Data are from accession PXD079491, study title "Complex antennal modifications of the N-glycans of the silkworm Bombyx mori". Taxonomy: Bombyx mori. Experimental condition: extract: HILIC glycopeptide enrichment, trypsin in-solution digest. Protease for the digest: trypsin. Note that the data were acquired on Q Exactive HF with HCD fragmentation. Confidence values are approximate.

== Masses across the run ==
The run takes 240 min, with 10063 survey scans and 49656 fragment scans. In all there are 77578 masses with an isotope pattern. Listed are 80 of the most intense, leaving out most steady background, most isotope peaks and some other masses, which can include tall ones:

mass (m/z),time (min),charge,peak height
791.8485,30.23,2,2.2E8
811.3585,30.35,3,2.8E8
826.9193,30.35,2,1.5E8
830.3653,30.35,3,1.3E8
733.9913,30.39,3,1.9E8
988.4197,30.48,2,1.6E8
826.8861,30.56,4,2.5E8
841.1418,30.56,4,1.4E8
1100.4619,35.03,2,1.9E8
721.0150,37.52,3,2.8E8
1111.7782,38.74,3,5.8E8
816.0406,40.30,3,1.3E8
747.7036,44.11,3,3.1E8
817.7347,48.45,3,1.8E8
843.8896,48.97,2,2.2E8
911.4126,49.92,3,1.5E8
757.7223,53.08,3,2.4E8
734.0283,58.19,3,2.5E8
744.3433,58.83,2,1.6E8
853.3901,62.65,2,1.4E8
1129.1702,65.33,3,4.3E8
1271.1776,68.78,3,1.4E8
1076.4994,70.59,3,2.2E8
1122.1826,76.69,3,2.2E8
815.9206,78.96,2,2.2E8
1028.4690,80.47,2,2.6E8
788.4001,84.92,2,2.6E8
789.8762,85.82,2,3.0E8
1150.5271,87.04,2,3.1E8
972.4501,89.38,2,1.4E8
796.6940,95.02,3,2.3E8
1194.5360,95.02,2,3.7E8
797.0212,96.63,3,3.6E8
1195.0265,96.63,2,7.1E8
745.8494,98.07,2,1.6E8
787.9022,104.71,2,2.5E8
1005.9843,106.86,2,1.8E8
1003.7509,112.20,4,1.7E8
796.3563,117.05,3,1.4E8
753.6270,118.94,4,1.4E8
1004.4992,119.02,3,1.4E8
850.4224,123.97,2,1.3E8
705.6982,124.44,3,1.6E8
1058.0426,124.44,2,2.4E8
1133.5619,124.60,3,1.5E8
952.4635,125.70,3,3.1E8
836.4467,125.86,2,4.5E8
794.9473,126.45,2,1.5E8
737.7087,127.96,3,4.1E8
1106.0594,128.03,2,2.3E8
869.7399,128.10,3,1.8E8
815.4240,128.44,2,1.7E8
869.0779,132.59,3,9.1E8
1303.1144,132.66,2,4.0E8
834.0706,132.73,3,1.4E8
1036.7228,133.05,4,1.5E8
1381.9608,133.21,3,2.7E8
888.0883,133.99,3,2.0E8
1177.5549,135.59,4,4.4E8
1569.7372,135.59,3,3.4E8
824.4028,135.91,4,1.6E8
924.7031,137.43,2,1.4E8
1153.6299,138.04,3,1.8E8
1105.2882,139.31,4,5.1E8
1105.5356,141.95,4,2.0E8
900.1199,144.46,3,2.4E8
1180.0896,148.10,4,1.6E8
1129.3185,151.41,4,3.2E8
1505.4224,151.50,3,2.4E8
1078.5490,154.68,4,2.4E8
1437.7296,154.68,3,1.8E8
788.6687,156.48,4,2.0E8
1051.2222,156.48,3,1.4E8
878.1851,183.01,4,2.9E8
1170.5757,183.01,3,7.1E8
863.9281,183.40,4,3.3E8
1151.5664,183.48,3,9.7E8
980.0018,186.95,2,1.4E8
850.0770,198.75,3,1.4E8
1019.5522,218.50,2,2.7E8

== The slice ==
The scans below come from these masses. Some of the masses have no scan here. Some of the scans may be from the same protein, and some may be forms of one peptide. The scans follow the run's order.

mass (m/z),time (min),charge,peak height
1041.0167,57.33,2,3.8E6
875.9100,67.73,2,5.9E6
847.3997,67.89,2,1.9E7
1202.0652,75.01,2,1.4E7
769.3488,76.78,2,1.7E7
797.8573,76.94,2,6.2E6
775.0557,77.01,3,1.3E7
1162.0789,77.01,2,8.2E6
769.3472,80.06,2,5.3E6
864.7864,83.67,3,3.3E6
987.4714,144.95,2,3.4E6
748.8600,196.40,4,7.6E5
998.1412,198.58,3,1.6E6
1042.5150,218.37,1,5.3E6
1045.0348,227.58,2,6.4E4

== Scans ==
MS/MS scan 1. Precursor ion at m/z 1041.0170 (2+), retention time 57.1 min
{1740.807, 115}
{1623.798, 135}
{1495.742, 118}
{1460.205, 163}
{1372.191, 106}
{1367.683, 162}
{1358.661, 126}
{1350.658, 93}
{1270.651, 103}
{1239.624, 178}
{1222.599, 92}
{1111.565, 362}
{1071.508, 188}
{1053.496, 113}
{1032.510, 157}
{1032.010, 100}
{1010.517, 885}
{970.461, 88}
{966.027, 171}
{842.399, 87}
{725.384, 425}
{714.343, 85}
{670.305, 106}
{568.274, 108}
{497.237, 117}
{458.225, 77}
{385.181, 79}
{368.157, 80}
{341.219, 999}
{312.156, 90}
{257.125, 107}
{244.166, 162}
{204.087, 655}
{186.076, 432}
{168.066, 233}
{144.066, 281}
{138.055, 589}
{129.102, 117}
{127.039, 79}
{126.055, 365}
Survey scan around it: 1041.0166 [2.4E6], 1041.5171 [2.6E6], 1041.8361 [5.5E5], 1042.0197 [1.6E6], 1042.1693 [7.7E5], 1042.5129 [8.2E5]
Ions assigned: 244.166: y_2, 341.219: y_3, 725.384: y_7, 1010.517: y_10, 1111.565: y_11, 1239.624: y_12, 1367.683: y_13, 1495.742: y_14, 1623.798: y_16, 458.225: b_4, 714.343: b_7, 842.399: b_8, 970.461: b_9, 1071.508: b_10, 1740.807: b_17, 129.102: y_1-H2O, 1222.599: y_12-NH3, 1350.658: y_13-NH3, 312.156: b_3-H2O, 497.237: b_5-H2O, 568.274: b_6-H2O, 1053.496: b_10-H2O, 1032.010: parent-H2O++, 257.125: internal QQ, 385.181: internal QQQ, 1032.510: parent-H2O++ isotope
Proposed sequence: ESLQGAQQQTPSTPSAEPPK
Posterior probability: 90%
Source protein: KETTIN (Bmkettin, Q8T103)

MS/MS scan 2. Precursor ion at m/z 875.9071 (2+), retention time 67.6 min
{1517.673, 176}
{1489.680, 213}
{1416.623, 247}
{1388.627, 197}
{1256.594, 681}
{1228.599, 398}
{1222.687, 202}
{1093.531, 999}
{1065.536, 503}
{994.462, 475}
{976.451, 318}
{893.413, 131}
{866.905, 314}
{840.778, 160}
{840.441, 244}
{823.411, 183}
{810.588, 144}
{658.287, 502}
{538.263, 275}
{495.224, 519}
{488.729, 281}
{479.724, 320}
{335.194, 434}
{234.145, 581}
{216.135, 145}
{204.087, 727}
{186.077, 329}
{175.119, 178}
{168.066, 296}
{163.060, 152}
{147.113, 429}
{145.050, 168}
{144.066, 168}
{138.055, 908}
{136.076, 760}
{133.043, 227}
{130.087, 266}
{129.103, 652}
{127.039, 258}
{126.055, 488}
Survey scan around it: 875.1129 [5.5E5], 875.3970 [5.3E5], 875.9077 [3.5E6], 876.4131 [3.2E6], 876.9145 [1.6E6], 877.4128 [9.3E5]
Ions assigned: -
Proposed sequence: no confident match

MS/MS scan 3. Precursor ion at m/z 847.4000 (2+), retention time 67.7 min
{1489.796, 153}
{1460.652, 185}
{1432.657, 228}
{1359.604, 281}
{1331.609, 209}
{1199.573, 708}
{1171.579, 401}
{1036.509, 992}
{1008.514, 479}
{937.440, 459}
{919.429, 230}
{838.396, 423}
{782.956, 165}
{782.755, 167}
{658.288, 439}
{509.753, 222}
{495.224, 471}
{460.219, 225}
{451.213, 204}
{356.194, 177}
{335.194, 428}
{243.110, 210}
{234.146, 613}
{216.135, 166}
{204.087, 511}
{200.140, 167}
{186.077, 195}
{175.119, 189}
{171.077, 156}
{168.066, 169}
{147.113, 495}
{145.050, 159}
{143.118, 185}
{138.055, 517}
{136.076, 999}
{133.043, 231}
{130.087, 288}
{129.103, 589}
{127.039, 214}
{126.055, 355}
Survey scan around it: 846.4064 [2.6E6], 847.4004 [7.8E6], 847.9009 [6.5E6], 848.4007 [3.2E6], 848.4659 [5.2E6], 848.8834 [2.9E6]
Ions assigned: 147.113: y_1, 234.146: y_2, 335.194: y_3, 495.224: y_4, 658.288: y_5, 937.440: b_9, 1036.509: b_10, 1199.573: b_11, 1359.604: b_12, 1460.652: b_13, 129.103: y_1-H2O, 130.087: y_1-NH3, 216.135: y_2-H2O, 919.429: b_9-H2O, 460.219: b_9-H2O++, 509.753: b_10-H2O++, 1008.514: a_10, 1171.579: a_11, 1331.609: a_12, 1432.657: a_13, 838.396: parent-H2O++, 133.043: imm(C(cam)), 136.076: imm(Y)
Proposed sequence: RGEAFTSSTVYC(+57.02)TSK
Posterior probability: 90%
Source protein: KETTIN (Bmkettin, Q8T103)

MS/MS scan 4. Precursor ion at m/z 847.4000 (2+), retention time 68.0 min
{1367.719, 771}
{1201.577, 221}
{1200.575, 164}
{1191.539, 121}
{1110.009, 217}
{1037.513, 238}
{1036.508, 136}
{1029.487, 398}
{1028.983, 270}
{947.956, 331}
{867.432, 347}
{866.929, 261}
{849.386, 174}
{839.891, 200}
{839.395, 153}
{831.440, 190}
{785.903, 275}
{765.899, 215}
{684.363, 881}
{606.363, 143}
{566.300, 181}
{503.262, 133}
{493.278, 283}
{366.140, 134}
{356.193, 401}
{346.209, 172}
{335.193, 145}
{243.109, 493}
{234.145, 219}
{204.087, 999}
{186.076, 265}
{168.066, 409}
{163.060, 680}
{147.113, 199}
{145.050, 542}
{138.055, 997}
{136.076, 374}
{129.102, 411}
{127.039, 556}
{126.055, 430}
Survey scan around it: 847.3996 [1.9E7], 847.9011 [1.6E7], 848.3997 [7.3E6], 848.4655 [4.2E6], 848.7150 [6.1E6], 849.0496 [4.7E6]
The same precursor as scan 3 and at about the same time. The peaks in common include that scan's b_10, y_1, y_2 and y_3.
Ions assigned: 147.113: y_1, 234.145: y_2, 335.193: y_3, 1036.508: b_10, 129.102: y_1-H2O, 136.076: imm(Y)
Proposed sequence: RGEAFTSSTVYC(+57.02)TSK
Posterior probability: 90%
Source protein: KETTIN (Bmkettin, Q8T103)

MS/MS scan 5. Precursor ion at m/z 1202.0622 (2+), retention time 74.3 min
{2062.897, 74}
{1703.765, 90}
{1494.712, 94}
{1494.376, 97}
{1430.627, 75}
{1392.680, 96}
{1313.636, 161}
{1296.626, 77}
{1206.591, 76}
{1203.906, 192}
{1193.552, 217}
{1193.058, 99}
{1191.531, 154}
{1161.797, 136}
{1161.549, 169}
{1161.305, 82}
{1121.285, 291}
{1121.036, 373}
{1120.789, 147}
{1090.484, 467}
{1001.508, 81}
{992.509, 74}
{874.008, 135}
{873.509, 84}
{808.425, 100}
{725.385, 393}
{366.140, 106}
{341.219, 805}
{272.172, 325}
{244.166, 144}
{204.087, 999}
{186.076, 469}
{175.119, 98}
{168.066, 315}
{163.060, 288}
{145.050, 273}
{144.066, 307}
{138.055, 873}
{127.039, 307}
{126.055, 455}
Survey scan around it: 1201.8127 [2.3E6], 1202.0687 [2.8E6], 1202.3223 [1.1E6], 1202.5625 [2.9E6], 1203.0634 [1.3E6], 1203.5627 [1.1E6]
Compared with scan 1, the neutral mass is about 322.09 Da heavier. The peaks in common include scan 1's y_2, y_3 and y_7. Moved by the same mass: that scan's b_17 to 2062.897 (b_19 here).
Ions assigned: 244.166: y_2, 341.219: y_3, 725.385: y_7, 1090.484: y_10, 1191.531: y_11, 1703.765: y_16, 1313.636: b_12, 2062.897: b_19, 808.425: y_8-H3PO4, 992.509: y_10-H3PO4, 1430.627: y_13-NH3, 1392.680: b_13-H2O, 1193.058: parent-H2O++, 1193.552: parent-NH3++
Proposed sequence: ELESLQGAQQQTPST(+79.97)PSAEPPK
Posterior probability: 75%
Other possibilities: ELESLQGAQQQTPS(+79.97)TPSAEPPK - 15%
Source protein: KETTIN (Bmkettin, Q8T103)

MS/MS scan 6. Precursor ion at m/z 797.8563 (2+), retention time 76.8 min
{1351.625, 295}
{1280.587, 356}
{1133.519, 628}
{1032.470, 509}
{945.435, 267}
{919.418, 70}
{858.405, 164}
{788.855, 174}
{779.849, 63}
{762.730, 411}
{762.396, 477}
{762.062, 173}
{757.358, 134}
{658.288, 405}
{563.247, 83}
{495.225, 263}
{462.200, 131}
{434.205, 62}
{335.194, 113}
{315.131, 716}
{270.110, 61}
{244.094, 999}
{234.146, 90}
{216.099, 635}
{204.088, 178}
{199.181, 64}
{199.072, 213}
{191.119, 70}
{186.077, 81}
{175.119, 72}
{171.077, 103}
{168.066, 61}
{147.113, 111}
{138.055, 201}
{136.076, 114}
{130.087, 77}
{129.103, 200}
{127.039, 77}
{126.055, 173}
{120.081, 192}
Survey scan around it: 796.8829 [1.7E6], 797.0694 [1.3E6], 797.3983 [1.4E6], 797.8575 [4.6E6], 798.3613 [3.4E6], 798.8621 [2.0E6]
Against scan 3, this peptide measures about 99.09 Da lighter. Shared peaks include that scan's y_1, y_2, y_3, y_4 and y_5.
Ions assigned: 147.113: y_1, 234.146: y_2, 335.194: y_3, 495.225: y_4, 658.288: y_5, 757.358: y_6, 858.405: y_7, 945.435: y_8, 1032.470: y_9, 1133.519: y_10, 1280.587: y_11, 1351.625: y_12, 244.094: b_2, 315.131: b_3, 462.200: b_4, 563.247: b_5, 129.103: y_1-H2O, 130.087: y_1-NH3, 919.418: b_9-H2O, 216.099: a_2, 434.205: a_4, 788.855: parent-H2O++, 120.081: imm(F), 136.076: imm(Y)
Proposed sequence: (+57.02)-GEAFTSSTVYC(+57.02)TSK
Posterior probability: 70%
Other possibilities: other - 30%
Source protein: KETTIN (Bmkettin, Q8T103), if the peptide is right

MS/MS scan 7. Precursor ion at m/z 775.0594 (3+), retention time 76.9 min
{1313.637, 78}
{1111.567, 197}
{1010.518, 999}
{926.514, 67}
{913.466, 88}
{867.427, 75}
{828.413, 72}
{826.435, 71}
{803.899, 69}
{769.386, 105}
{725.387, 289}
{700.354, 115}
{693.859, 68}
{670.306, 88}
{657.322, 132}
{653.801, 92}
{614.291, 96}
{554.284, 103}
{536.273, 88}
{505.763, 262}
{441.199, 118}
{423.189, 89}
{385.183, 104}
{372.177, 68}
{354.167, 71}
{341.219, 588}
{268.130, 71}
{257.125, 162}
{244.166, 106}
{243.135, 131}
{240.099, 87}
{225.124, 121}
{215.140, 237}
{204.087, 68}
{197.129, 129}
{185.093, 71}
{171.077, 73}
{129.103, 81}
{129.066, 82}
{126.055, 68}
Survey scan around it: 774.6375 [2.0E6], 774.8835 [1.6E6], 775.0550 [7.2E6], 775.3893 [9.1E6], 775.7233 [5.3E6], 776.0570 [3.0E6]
Relative to scan 1, the neutral mass is about 242.14 Da heavier. The peaks in common include that scan's y_2, y_3, y_7, y_10 and y_11. Shifted by that mass: that scan's b_4 to 700.354 (b_6 here), b_10 to 1313.637 (b_12 here).
Ions assigned: 244.166: y_2, 341.219: y_3, 725.387: y_7, 826.435: y_8, 913.466: y_9, 1010.518: y_10, 505.763: y_10++, 1111.567: y_11, 243.135: b_2, 372.177: b_3, 700.354: b_6, 828.413: b_8, 1313.637: b_12, 129.103: y_1-H2O, 867.427: y_17-H2O++, 225.124: b_2-H2O, 354.167: b_3-H2O, 441.199: b_4-H2O, 554.284: b_5-H2O, 215.140: a_2, 769.386: parent-NH3+++, 129.066: internal GA, 185.093: internal PS, 257.125: internal QQ, 385.183: internal QQQ
Proposed sequence: ELESLQGAQQQTPSTPSAEPPK
Posterior probability: 99%
Source protein: KETTIN (Bmkettin, Q8T103)

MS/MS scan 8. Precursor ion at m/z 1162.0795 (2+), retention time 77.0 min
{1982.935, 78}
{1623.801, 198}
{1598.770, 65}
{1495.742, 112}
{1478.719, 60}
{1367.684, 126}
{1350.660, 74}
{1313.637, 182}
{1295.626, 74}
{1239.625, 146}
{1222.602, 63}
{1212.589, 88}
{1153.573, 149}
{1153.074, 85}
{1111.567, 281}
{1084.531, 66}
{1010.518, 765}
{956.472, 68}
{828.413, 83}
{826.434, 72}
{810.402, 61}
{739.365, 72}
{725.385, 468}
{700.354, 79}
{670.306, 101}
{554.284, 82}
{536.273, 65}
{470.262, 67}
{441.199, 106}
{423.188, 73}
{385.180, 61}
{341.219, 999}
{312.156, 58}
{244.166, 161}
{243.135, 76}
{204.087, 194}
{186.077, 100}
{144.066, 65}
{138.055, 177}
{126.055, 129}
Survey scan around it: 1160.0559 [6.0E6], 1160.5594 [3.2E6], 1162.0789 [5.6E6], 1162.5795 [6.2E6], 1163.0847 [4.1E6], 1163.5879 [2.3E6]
Same neutral mass as scan 7, at another charge and at about the same time. Shared peaks include scan 7's b_8, b_12, y_2, y_3, y_7, y_8, y_10 and y_11.
Ions assigned: 244.166: y_2, 341.219: y_3, 470.262: y_4, 725.385: y_7, 826.434: y_8, 1010.518: y_10, 1111.567: y_11, 1239.625: y_12, 1367.684: y_13, 1495.742: y_14, 1623.801: y_16, 243.135: b_2, 700.354: b_6, 828.413: b_8, 956.472: b_9, 1084.531: b_10, 1212.589: b_11, 1313.637: b_12, 1598.770: b_15, 1982.935: b_19, 1222.602: y_12-NH3, 1350.660: y_13-NH3, 1478.719: y_14-NH3, 441.199: b_4-H2O, 554.284: b_5-H2O, 739.365: b_7-H2O, 810.402: b_8-H2O, 1295.626: b_12-H2O, 1153.074: parent-H2O++, 1153.573: parent-NH3++
Proposed sequence: ELESLQGAQQQTPSTPSAEPPK
Posterior probability: 99%
Source protein: KETTIN (Bmkettin, Q8T103)

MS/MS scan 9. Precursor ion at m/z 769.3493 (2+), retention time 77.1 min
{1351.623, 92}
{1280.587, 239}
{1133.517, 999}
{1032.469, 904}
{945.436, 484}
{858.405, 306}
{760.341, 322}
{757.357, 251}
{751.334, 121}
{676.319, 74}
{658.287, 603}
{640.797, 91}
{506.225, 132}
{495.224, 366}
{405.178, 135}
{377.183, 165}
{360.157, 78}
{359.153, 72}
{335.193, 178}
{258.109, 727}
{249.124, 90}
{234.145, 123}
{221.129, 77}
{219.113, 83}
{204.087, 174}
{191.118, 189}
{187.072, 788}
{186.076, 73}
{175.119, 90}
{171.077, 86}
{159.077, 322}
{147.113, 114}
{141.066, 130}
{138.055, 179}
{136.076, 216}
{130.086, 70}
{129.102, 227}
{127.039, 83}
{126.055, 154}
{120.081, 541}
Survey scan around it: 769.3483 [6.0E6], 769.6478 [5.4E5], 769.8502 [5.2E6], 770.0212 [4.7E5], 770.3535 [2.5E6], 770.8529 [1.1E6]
Relative to scan 3, this peptide measures about 156.10 Da lighter. Shared peaks include that scan's y_1, y_2, y_3, y_4 and y_5.
Ions assigned: 147.113: y_1, 234.145: y_2, 335.193: y_3, 495.224: y_4, 658.287: y_5, 757.357: y_6, 858.405: y_7, 945.436: y_8, 1032.469: y_9, 1133.517: y_10, 1280.587: y_11, 640.797: y_11++, 1351.623: y_12, 676.319: y_12++, 187.072: b_2, 258.109: b_3, 405.178: b_4, 506.225: b_5, 129.102: y_1-H2O, 130.086: y_1-NH3, 159.077: a_2, 377.183: a_4, 760.341: parent-H2O++, 191.118: internal AF-CO, 219.113: internal AF, 221.129: internal FT-CO, 249.124: internal FT, 120.081: imm(F), 136.076: imm(Y)
Proposed sequence: GEAFTSSTVYC(+57.02)TSK
Posterior probability: 99%
Source protein: KETTIN (Bmkettin, Q8T103)

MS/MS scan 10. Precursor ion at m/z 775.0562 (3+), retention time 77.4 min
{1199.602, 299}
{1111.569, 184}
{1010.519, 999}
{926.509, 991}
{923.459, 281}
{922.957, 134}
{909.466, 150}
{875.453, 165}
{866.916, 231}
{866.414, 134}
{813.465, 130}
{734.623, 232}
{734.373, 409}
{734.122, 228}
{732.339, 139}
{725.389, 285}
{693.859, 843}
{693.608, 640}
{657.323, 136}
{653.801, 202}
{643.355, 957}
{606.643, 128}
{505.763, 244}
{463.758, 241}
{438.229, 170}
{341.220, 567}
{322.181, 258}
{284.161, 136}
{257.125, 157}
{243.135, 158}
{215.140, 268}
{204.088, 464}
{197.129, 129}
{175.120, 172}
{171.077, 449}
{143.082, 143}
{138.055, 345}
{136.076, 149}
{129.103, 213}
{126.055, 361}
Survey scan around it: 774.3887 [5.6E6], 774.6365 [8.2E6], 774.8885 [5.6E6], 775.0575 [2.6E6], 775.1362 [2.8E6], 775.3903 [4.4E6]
Same neutral mass as scan 8, in a different charge state and at about the same time. Shared peaks include that scan's b_2, y_3, y_7, y_10 and y_11.
Ions assigned: 341.220: y_3, 725.389: y_7, 1010.519: y_10, 505.763: y_10++, 1111.569: y_11, 243.135: b_2, 129.103: y_1-H2O, 215.140: a_2, 257.125: internal QGA
Proposed sequence: ELESLQGAQQQTPSTPSAEPPK
Posterior probability: 60%
Other possibilities: other - 40%
Source protein: KETTIN (Bmkettin, Q8T103), if the peptide is right

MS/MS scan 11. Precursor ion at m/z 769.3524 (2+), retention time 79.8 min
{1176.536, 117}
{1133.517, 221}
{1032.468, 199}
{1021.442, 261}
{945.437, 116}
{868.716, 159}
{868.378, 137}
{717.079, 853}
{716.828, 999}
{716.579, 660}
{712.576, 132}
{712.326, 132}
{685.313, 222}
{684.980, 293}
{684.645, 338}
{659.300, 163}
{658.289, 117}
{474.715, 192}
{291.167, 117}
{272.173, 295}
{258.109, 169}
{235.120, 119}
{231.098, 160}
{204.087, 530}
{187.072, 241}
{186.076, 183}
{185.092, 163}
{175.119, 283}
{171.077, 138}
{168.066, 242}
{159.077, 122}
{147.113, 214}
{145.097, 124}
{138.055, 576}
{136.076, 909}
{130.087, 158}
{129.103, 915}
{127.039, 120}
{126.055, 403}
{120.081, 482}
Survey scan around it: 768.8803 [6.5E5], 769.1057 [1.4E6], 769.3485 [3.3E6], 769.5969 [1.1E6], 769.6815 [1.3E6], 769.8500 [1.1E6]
Same precursor as scan 9, but 3 min later. Shared peaks include scan 9's b_2, b_3, y_1, y_5, y_8, y_9 and y_10.
Ions assigned: 147.113: y_1, 658.289: y_5, 945.437: y_8, 1032.468: y_9, 1133.517: y_10, 187.072: b_2, 258.109: b_3, 129.103: y_1-H2O, 130.087: y_1-NH3, 159.077: a_2, 120.081: imm(F), 136.076: imm(Y)
Proposed sequence: GEAFTSSTVYC(+57.02)TSK
Posterior probability: 99%
Source protein: KETTIN (Bmkettin, Q8T103)

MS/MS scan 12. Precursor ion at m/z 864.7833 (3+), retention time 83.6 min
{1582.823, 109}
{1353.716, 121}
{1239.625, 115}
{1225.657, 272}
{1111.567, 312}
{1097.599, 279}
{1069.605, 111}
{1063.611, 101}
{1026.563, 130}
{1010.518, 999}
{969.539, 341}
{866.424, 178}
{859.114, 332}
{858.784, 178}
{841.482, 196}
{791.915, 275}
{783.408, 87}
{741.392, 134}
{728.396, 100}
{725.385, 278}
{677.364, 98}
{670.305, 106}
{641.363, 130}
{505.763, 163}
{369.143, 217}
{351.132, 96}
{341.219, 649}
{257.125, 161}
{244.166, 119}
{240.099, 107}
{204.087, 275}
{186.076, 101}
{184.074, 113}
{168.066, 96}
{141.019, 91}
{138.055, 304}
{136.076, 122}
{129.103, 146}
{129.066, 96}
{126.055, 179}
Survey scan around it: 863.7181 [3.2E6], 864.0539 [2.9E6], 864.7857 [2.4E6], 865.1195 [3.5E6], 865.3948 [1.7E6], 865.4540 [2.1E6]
Against scan 7, the neutral mass is about 269.17 Da heavier. Shared peaks include that scan's y_2, y_3, y_7, y_10, y_10++ and y_11. Shifted by that mass: that scan's b_3 to 641.363 (b_5 here), b_6 to 969.539 (b_8 here), b_8 to 1097.599 (b_10 here), b_12 to 1582.823 (b_14 here).
Ions assigned: 244.166: y_2, 341.219: y_3, 725.385: y_7, 1010.518: y_10, 505.763: y_10++, 1111.567: y_11, 1239.625: y_12, 641.363: b_5, 728.396: b_6, 841.482: b_7, 969.539: b_8, 1026.563: b_9, 1097.599: b_10, 1225.657: b_11, 1353.716: b_12, 677.364: b_12++, 741.392: b_13++, 1582.823: b_14, 791.915: b_14++, 129.103: y_1-H2O, 783.408: b_14-NH3++, 1069.605: a_10, 858.784: parent-H2O+++, 859.114: parent-NH3+++, 129.066: internal GA, 257.125: internal QQ
Proposed sequence: IRELESLQGAQQQTPSTPSAEPPK
Posterior probability: 99%
Source protein: KETTIN (Bmkettin, Q8T103)

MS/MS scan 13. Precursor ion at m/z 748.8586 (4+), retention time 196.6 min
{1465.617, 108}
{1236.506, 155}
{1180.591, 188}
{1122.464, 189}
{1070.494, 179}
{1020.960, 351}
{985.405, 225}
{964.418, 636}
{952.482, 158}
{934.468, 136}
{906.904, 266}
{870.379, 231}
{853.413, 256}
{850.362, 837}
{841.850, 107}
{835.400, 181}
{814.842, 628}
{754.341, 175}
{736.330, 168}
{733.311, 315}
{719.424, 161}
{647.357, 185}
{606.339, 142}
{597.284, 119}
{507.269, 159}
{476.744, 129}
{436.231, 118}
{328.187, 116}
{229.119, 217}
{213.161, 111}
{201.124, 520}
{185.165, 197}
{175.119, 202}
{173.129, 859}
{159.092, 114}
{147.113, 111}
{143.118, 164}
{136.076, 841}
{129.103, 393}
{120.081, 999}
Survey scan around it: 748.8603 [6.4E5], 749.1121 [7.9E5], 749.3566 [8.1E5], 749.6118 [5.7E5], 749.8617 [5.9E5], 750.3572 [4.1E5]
Ions assigned: 175.119: y_1, 597.284: y_4, 870.379: y_7, 985.405: y_8, 1122.464: y_9, 1236.506: y_10, 1465.617: y_12, 733.311: y_12++, 814.842: y_13++, 850.362: y_14++, 906.904: y_15++, 964.418: y_16++, 1020.960: y_17++, 1070.494: y_18++, 201.124: b_2, 754.341: b_7, 853.413: b_8, 952.482: b_9, 1180.591: b_11, 841.850: y_14-NH3++, 736.330: b_7-H2O, 835.400: b_8-H2O, 934.468: b_9-H2O, 173.129: a_2, 185.165: internal VL-CO, 213.161: internal VL, 229.119: internal LD, 328.187: internal VLD, 120.081: imm(F), 136.076: imm(Y)
Proposed sequence: TVSDFGFVVLDIAYTQNHDSGEYVC(+57.02)R
Posterior probability: 99%
Source protein: KETTIN (Bmkettin, Q8T103)

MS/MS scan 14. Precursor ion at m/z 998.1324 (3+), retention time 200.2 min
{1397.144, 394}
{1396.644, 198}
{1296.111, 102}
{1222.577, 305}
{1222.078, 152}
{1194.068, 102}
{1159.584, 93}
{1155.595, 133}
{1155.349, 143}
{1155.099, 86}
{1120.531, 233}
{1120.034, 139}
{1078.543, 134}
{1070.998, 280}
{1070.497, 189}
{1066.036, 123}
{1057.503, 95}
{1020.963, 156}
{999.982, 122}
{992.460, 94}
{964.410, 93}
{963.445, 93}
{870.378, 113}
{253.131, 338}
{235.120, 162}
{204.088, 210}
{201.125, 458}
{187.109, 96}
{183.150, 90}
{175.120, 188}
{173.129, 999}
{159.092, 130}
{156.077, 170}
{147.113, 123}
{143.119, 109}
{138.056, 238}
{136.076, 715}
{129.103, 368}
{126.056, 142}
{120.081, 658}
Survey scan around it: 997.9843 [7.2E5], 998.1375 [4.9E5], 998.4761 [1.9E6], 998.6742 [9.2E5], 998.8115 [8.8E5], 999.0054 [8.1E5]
The same neutral mass as scan 13, in a different charge state, but 4 min later. Shared peaks include that scan's b_2, y_1, y_7, y_17++ and y_18++.
Ions assigned: 175.120: y_1, 870.378: y_7, 1020.963: y_17++, 1070.497: y_18++, 1120.034: y_19++, 1222.078: y_21++, 1396.644: y_24++, 201.125: b_2, 173.129: a_2, 992.460: parent-NH3+++, 187.109: internal VS, 120.081: imm(F), 136.076: imm(Y), 1070.998: y_18++ isotope, 1120.531: y_19++ isotope, 1222.577: y_21++ isotope, 1397.144: y_24++ isotope
Proposed sequence: TVSDFGFVVLDIAYTQNHDSGEYVC(+57.02)R
Posterior probability: 90%
Source protein: KETTIN (Bmkettin, Q8T103)

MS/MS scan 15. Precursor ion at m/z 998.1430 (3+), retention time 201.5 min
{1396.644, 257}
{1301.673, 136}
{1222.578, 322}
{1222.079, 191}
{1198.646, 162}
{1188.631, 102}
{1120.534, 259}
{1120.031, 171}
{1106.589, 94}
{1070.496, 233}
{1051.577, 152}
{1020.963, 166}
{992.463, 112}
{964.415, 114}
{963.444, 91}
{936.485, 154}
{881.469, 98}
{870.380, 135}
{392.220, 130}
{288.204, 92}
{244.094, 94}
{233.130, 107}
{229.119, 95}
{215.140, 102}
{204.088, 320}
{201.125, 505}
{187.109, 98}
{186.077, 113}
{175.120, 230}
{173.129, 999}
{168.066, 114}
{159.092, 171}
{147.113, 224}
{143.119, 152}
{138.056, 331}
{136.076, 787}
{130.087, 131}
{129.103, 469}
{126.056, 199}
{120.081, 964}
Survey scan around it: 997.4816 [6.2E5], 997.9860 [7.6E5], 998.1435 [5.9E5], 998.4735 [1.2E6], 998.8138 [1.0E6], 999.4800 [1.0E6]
The same neutral mass as scan 13, at another charge, but 5 min later. Shared peaks include that scan's b_2, y_1, y_7, y_16++, y_17++ and y_18++.
Ions assigned: 175.120: y_1, 870.380: y_7, 964.415: y_16++, 1020.963: y_17++, 1070.496: y_18++, 1120.031: y_19++, 1222.079: y_21++, 1396.644: y_24++, 201.125: b_2, 173.129: a_2, 992.463: parent-NH3+++, 187.109: internal VS, 229.119: internal LD, 120.081: imm(F), 136.076: imm(Y), 1120.534: y_19++ isotope, 1222.578: y_21++ isotope
Proposed sequence: TVSDFGFVVLDIAYTQNHDSGEYVC(+57.02)R
Posterior probability: 90%
Source protein: KETTIN (Bmkettin, Q8T103)

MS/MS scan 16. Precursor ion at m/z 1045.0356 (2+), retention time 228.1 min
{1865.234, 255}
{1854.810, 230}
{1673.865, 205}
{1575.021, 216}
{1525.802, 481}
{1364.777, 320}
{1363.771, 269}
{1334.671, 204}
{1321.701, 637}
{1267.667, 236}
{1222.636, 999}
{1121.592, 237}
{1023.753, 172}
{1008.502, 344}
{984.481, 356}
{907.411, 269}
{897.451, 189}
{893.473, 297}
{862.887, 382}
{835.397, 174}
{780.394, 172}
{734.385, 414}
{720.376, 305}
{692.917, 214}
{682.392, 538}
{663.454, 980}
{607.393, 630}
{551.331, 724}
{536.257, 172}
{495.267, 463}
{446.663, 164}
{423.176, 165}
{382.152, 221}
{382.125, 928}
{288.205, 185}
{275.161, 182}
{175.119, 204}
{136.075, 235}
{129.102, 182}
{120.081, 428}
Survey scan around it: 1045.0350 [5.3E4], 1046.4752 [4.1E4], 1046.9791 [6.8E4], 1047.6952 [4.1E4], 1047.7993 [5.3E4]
Ions assigned: 175.119: y_1, 780.394: y_6, 893.473: y_7, 1008.502: y_8, 1121.592: y_9, 1222.636: y_10, 1321.701: y_11, 1525.802: y_13, 120.081: imm(F), 136.075: imm(Y)
Proposed sequence: LTSDFGFVTLDLVDVYER
Posterior probability: 90%
Source protein: KETTIN (Bmkettin, Q8T103)

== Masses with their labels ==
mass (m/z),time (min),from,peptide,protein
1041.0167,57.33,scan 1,ESLQGAQQQTPSTPSAEPPK,Bmkettin
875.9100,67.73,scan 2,unknown,-
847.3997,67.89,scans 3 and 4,RGEAFTSSTVYC(+57.02)TSK,Bmkettin
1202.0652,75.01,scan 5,ELESLQGAQQQTPST(+79.97)PSAEPPK (site uncertain),Bmkettin
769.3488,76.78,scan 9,GEAFTSSTVYC(+57.02)TSK,Bmkettin
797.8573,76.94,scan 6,(+57.02)-GEAFTSSTVYC(+57.02)TSK (uncertain),"Bmkettin, if the peptide is right"
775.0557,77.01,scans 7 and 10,ELESLQGAQQQTPSTPSAEPPK,Bmkettin
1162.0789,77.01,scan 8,ELESLQGAQQQTPSTPSAEPPK,Bmkettin
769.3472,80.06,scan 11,GEAFTSSTVYC(+57.02)TSK,Bmkettin
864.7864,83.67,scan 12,IRELESLQGAQQQTPSTPSAEPPK,Bmkettin
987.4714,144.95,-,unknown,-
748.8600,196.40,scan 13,TVSDFGFVVLDIAYTQNHDSGEYVC(+57.02)R,Bmkettin
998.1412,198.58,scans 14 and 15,TVSDFGFVVLDIAYTQNHDSGEYVC(+57.02)R,Bmkettin
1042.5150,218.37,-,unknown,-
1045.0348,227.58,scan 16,LTSDFGFVTLDLVDVYER,Bmkettin

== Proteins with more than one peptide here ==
- Scans 1, 3, 4, 5, 7, 8, 9, 11, 12, 13, 14, 15 and 16: 7 peptides of KETTIN (Bmkettin, Q8T103). These scans cover residues 2963-2980, 2993-3007, 3201-3226 and 3261-3284 of its 4816 residues. Scans 6 and 10 may belong here too.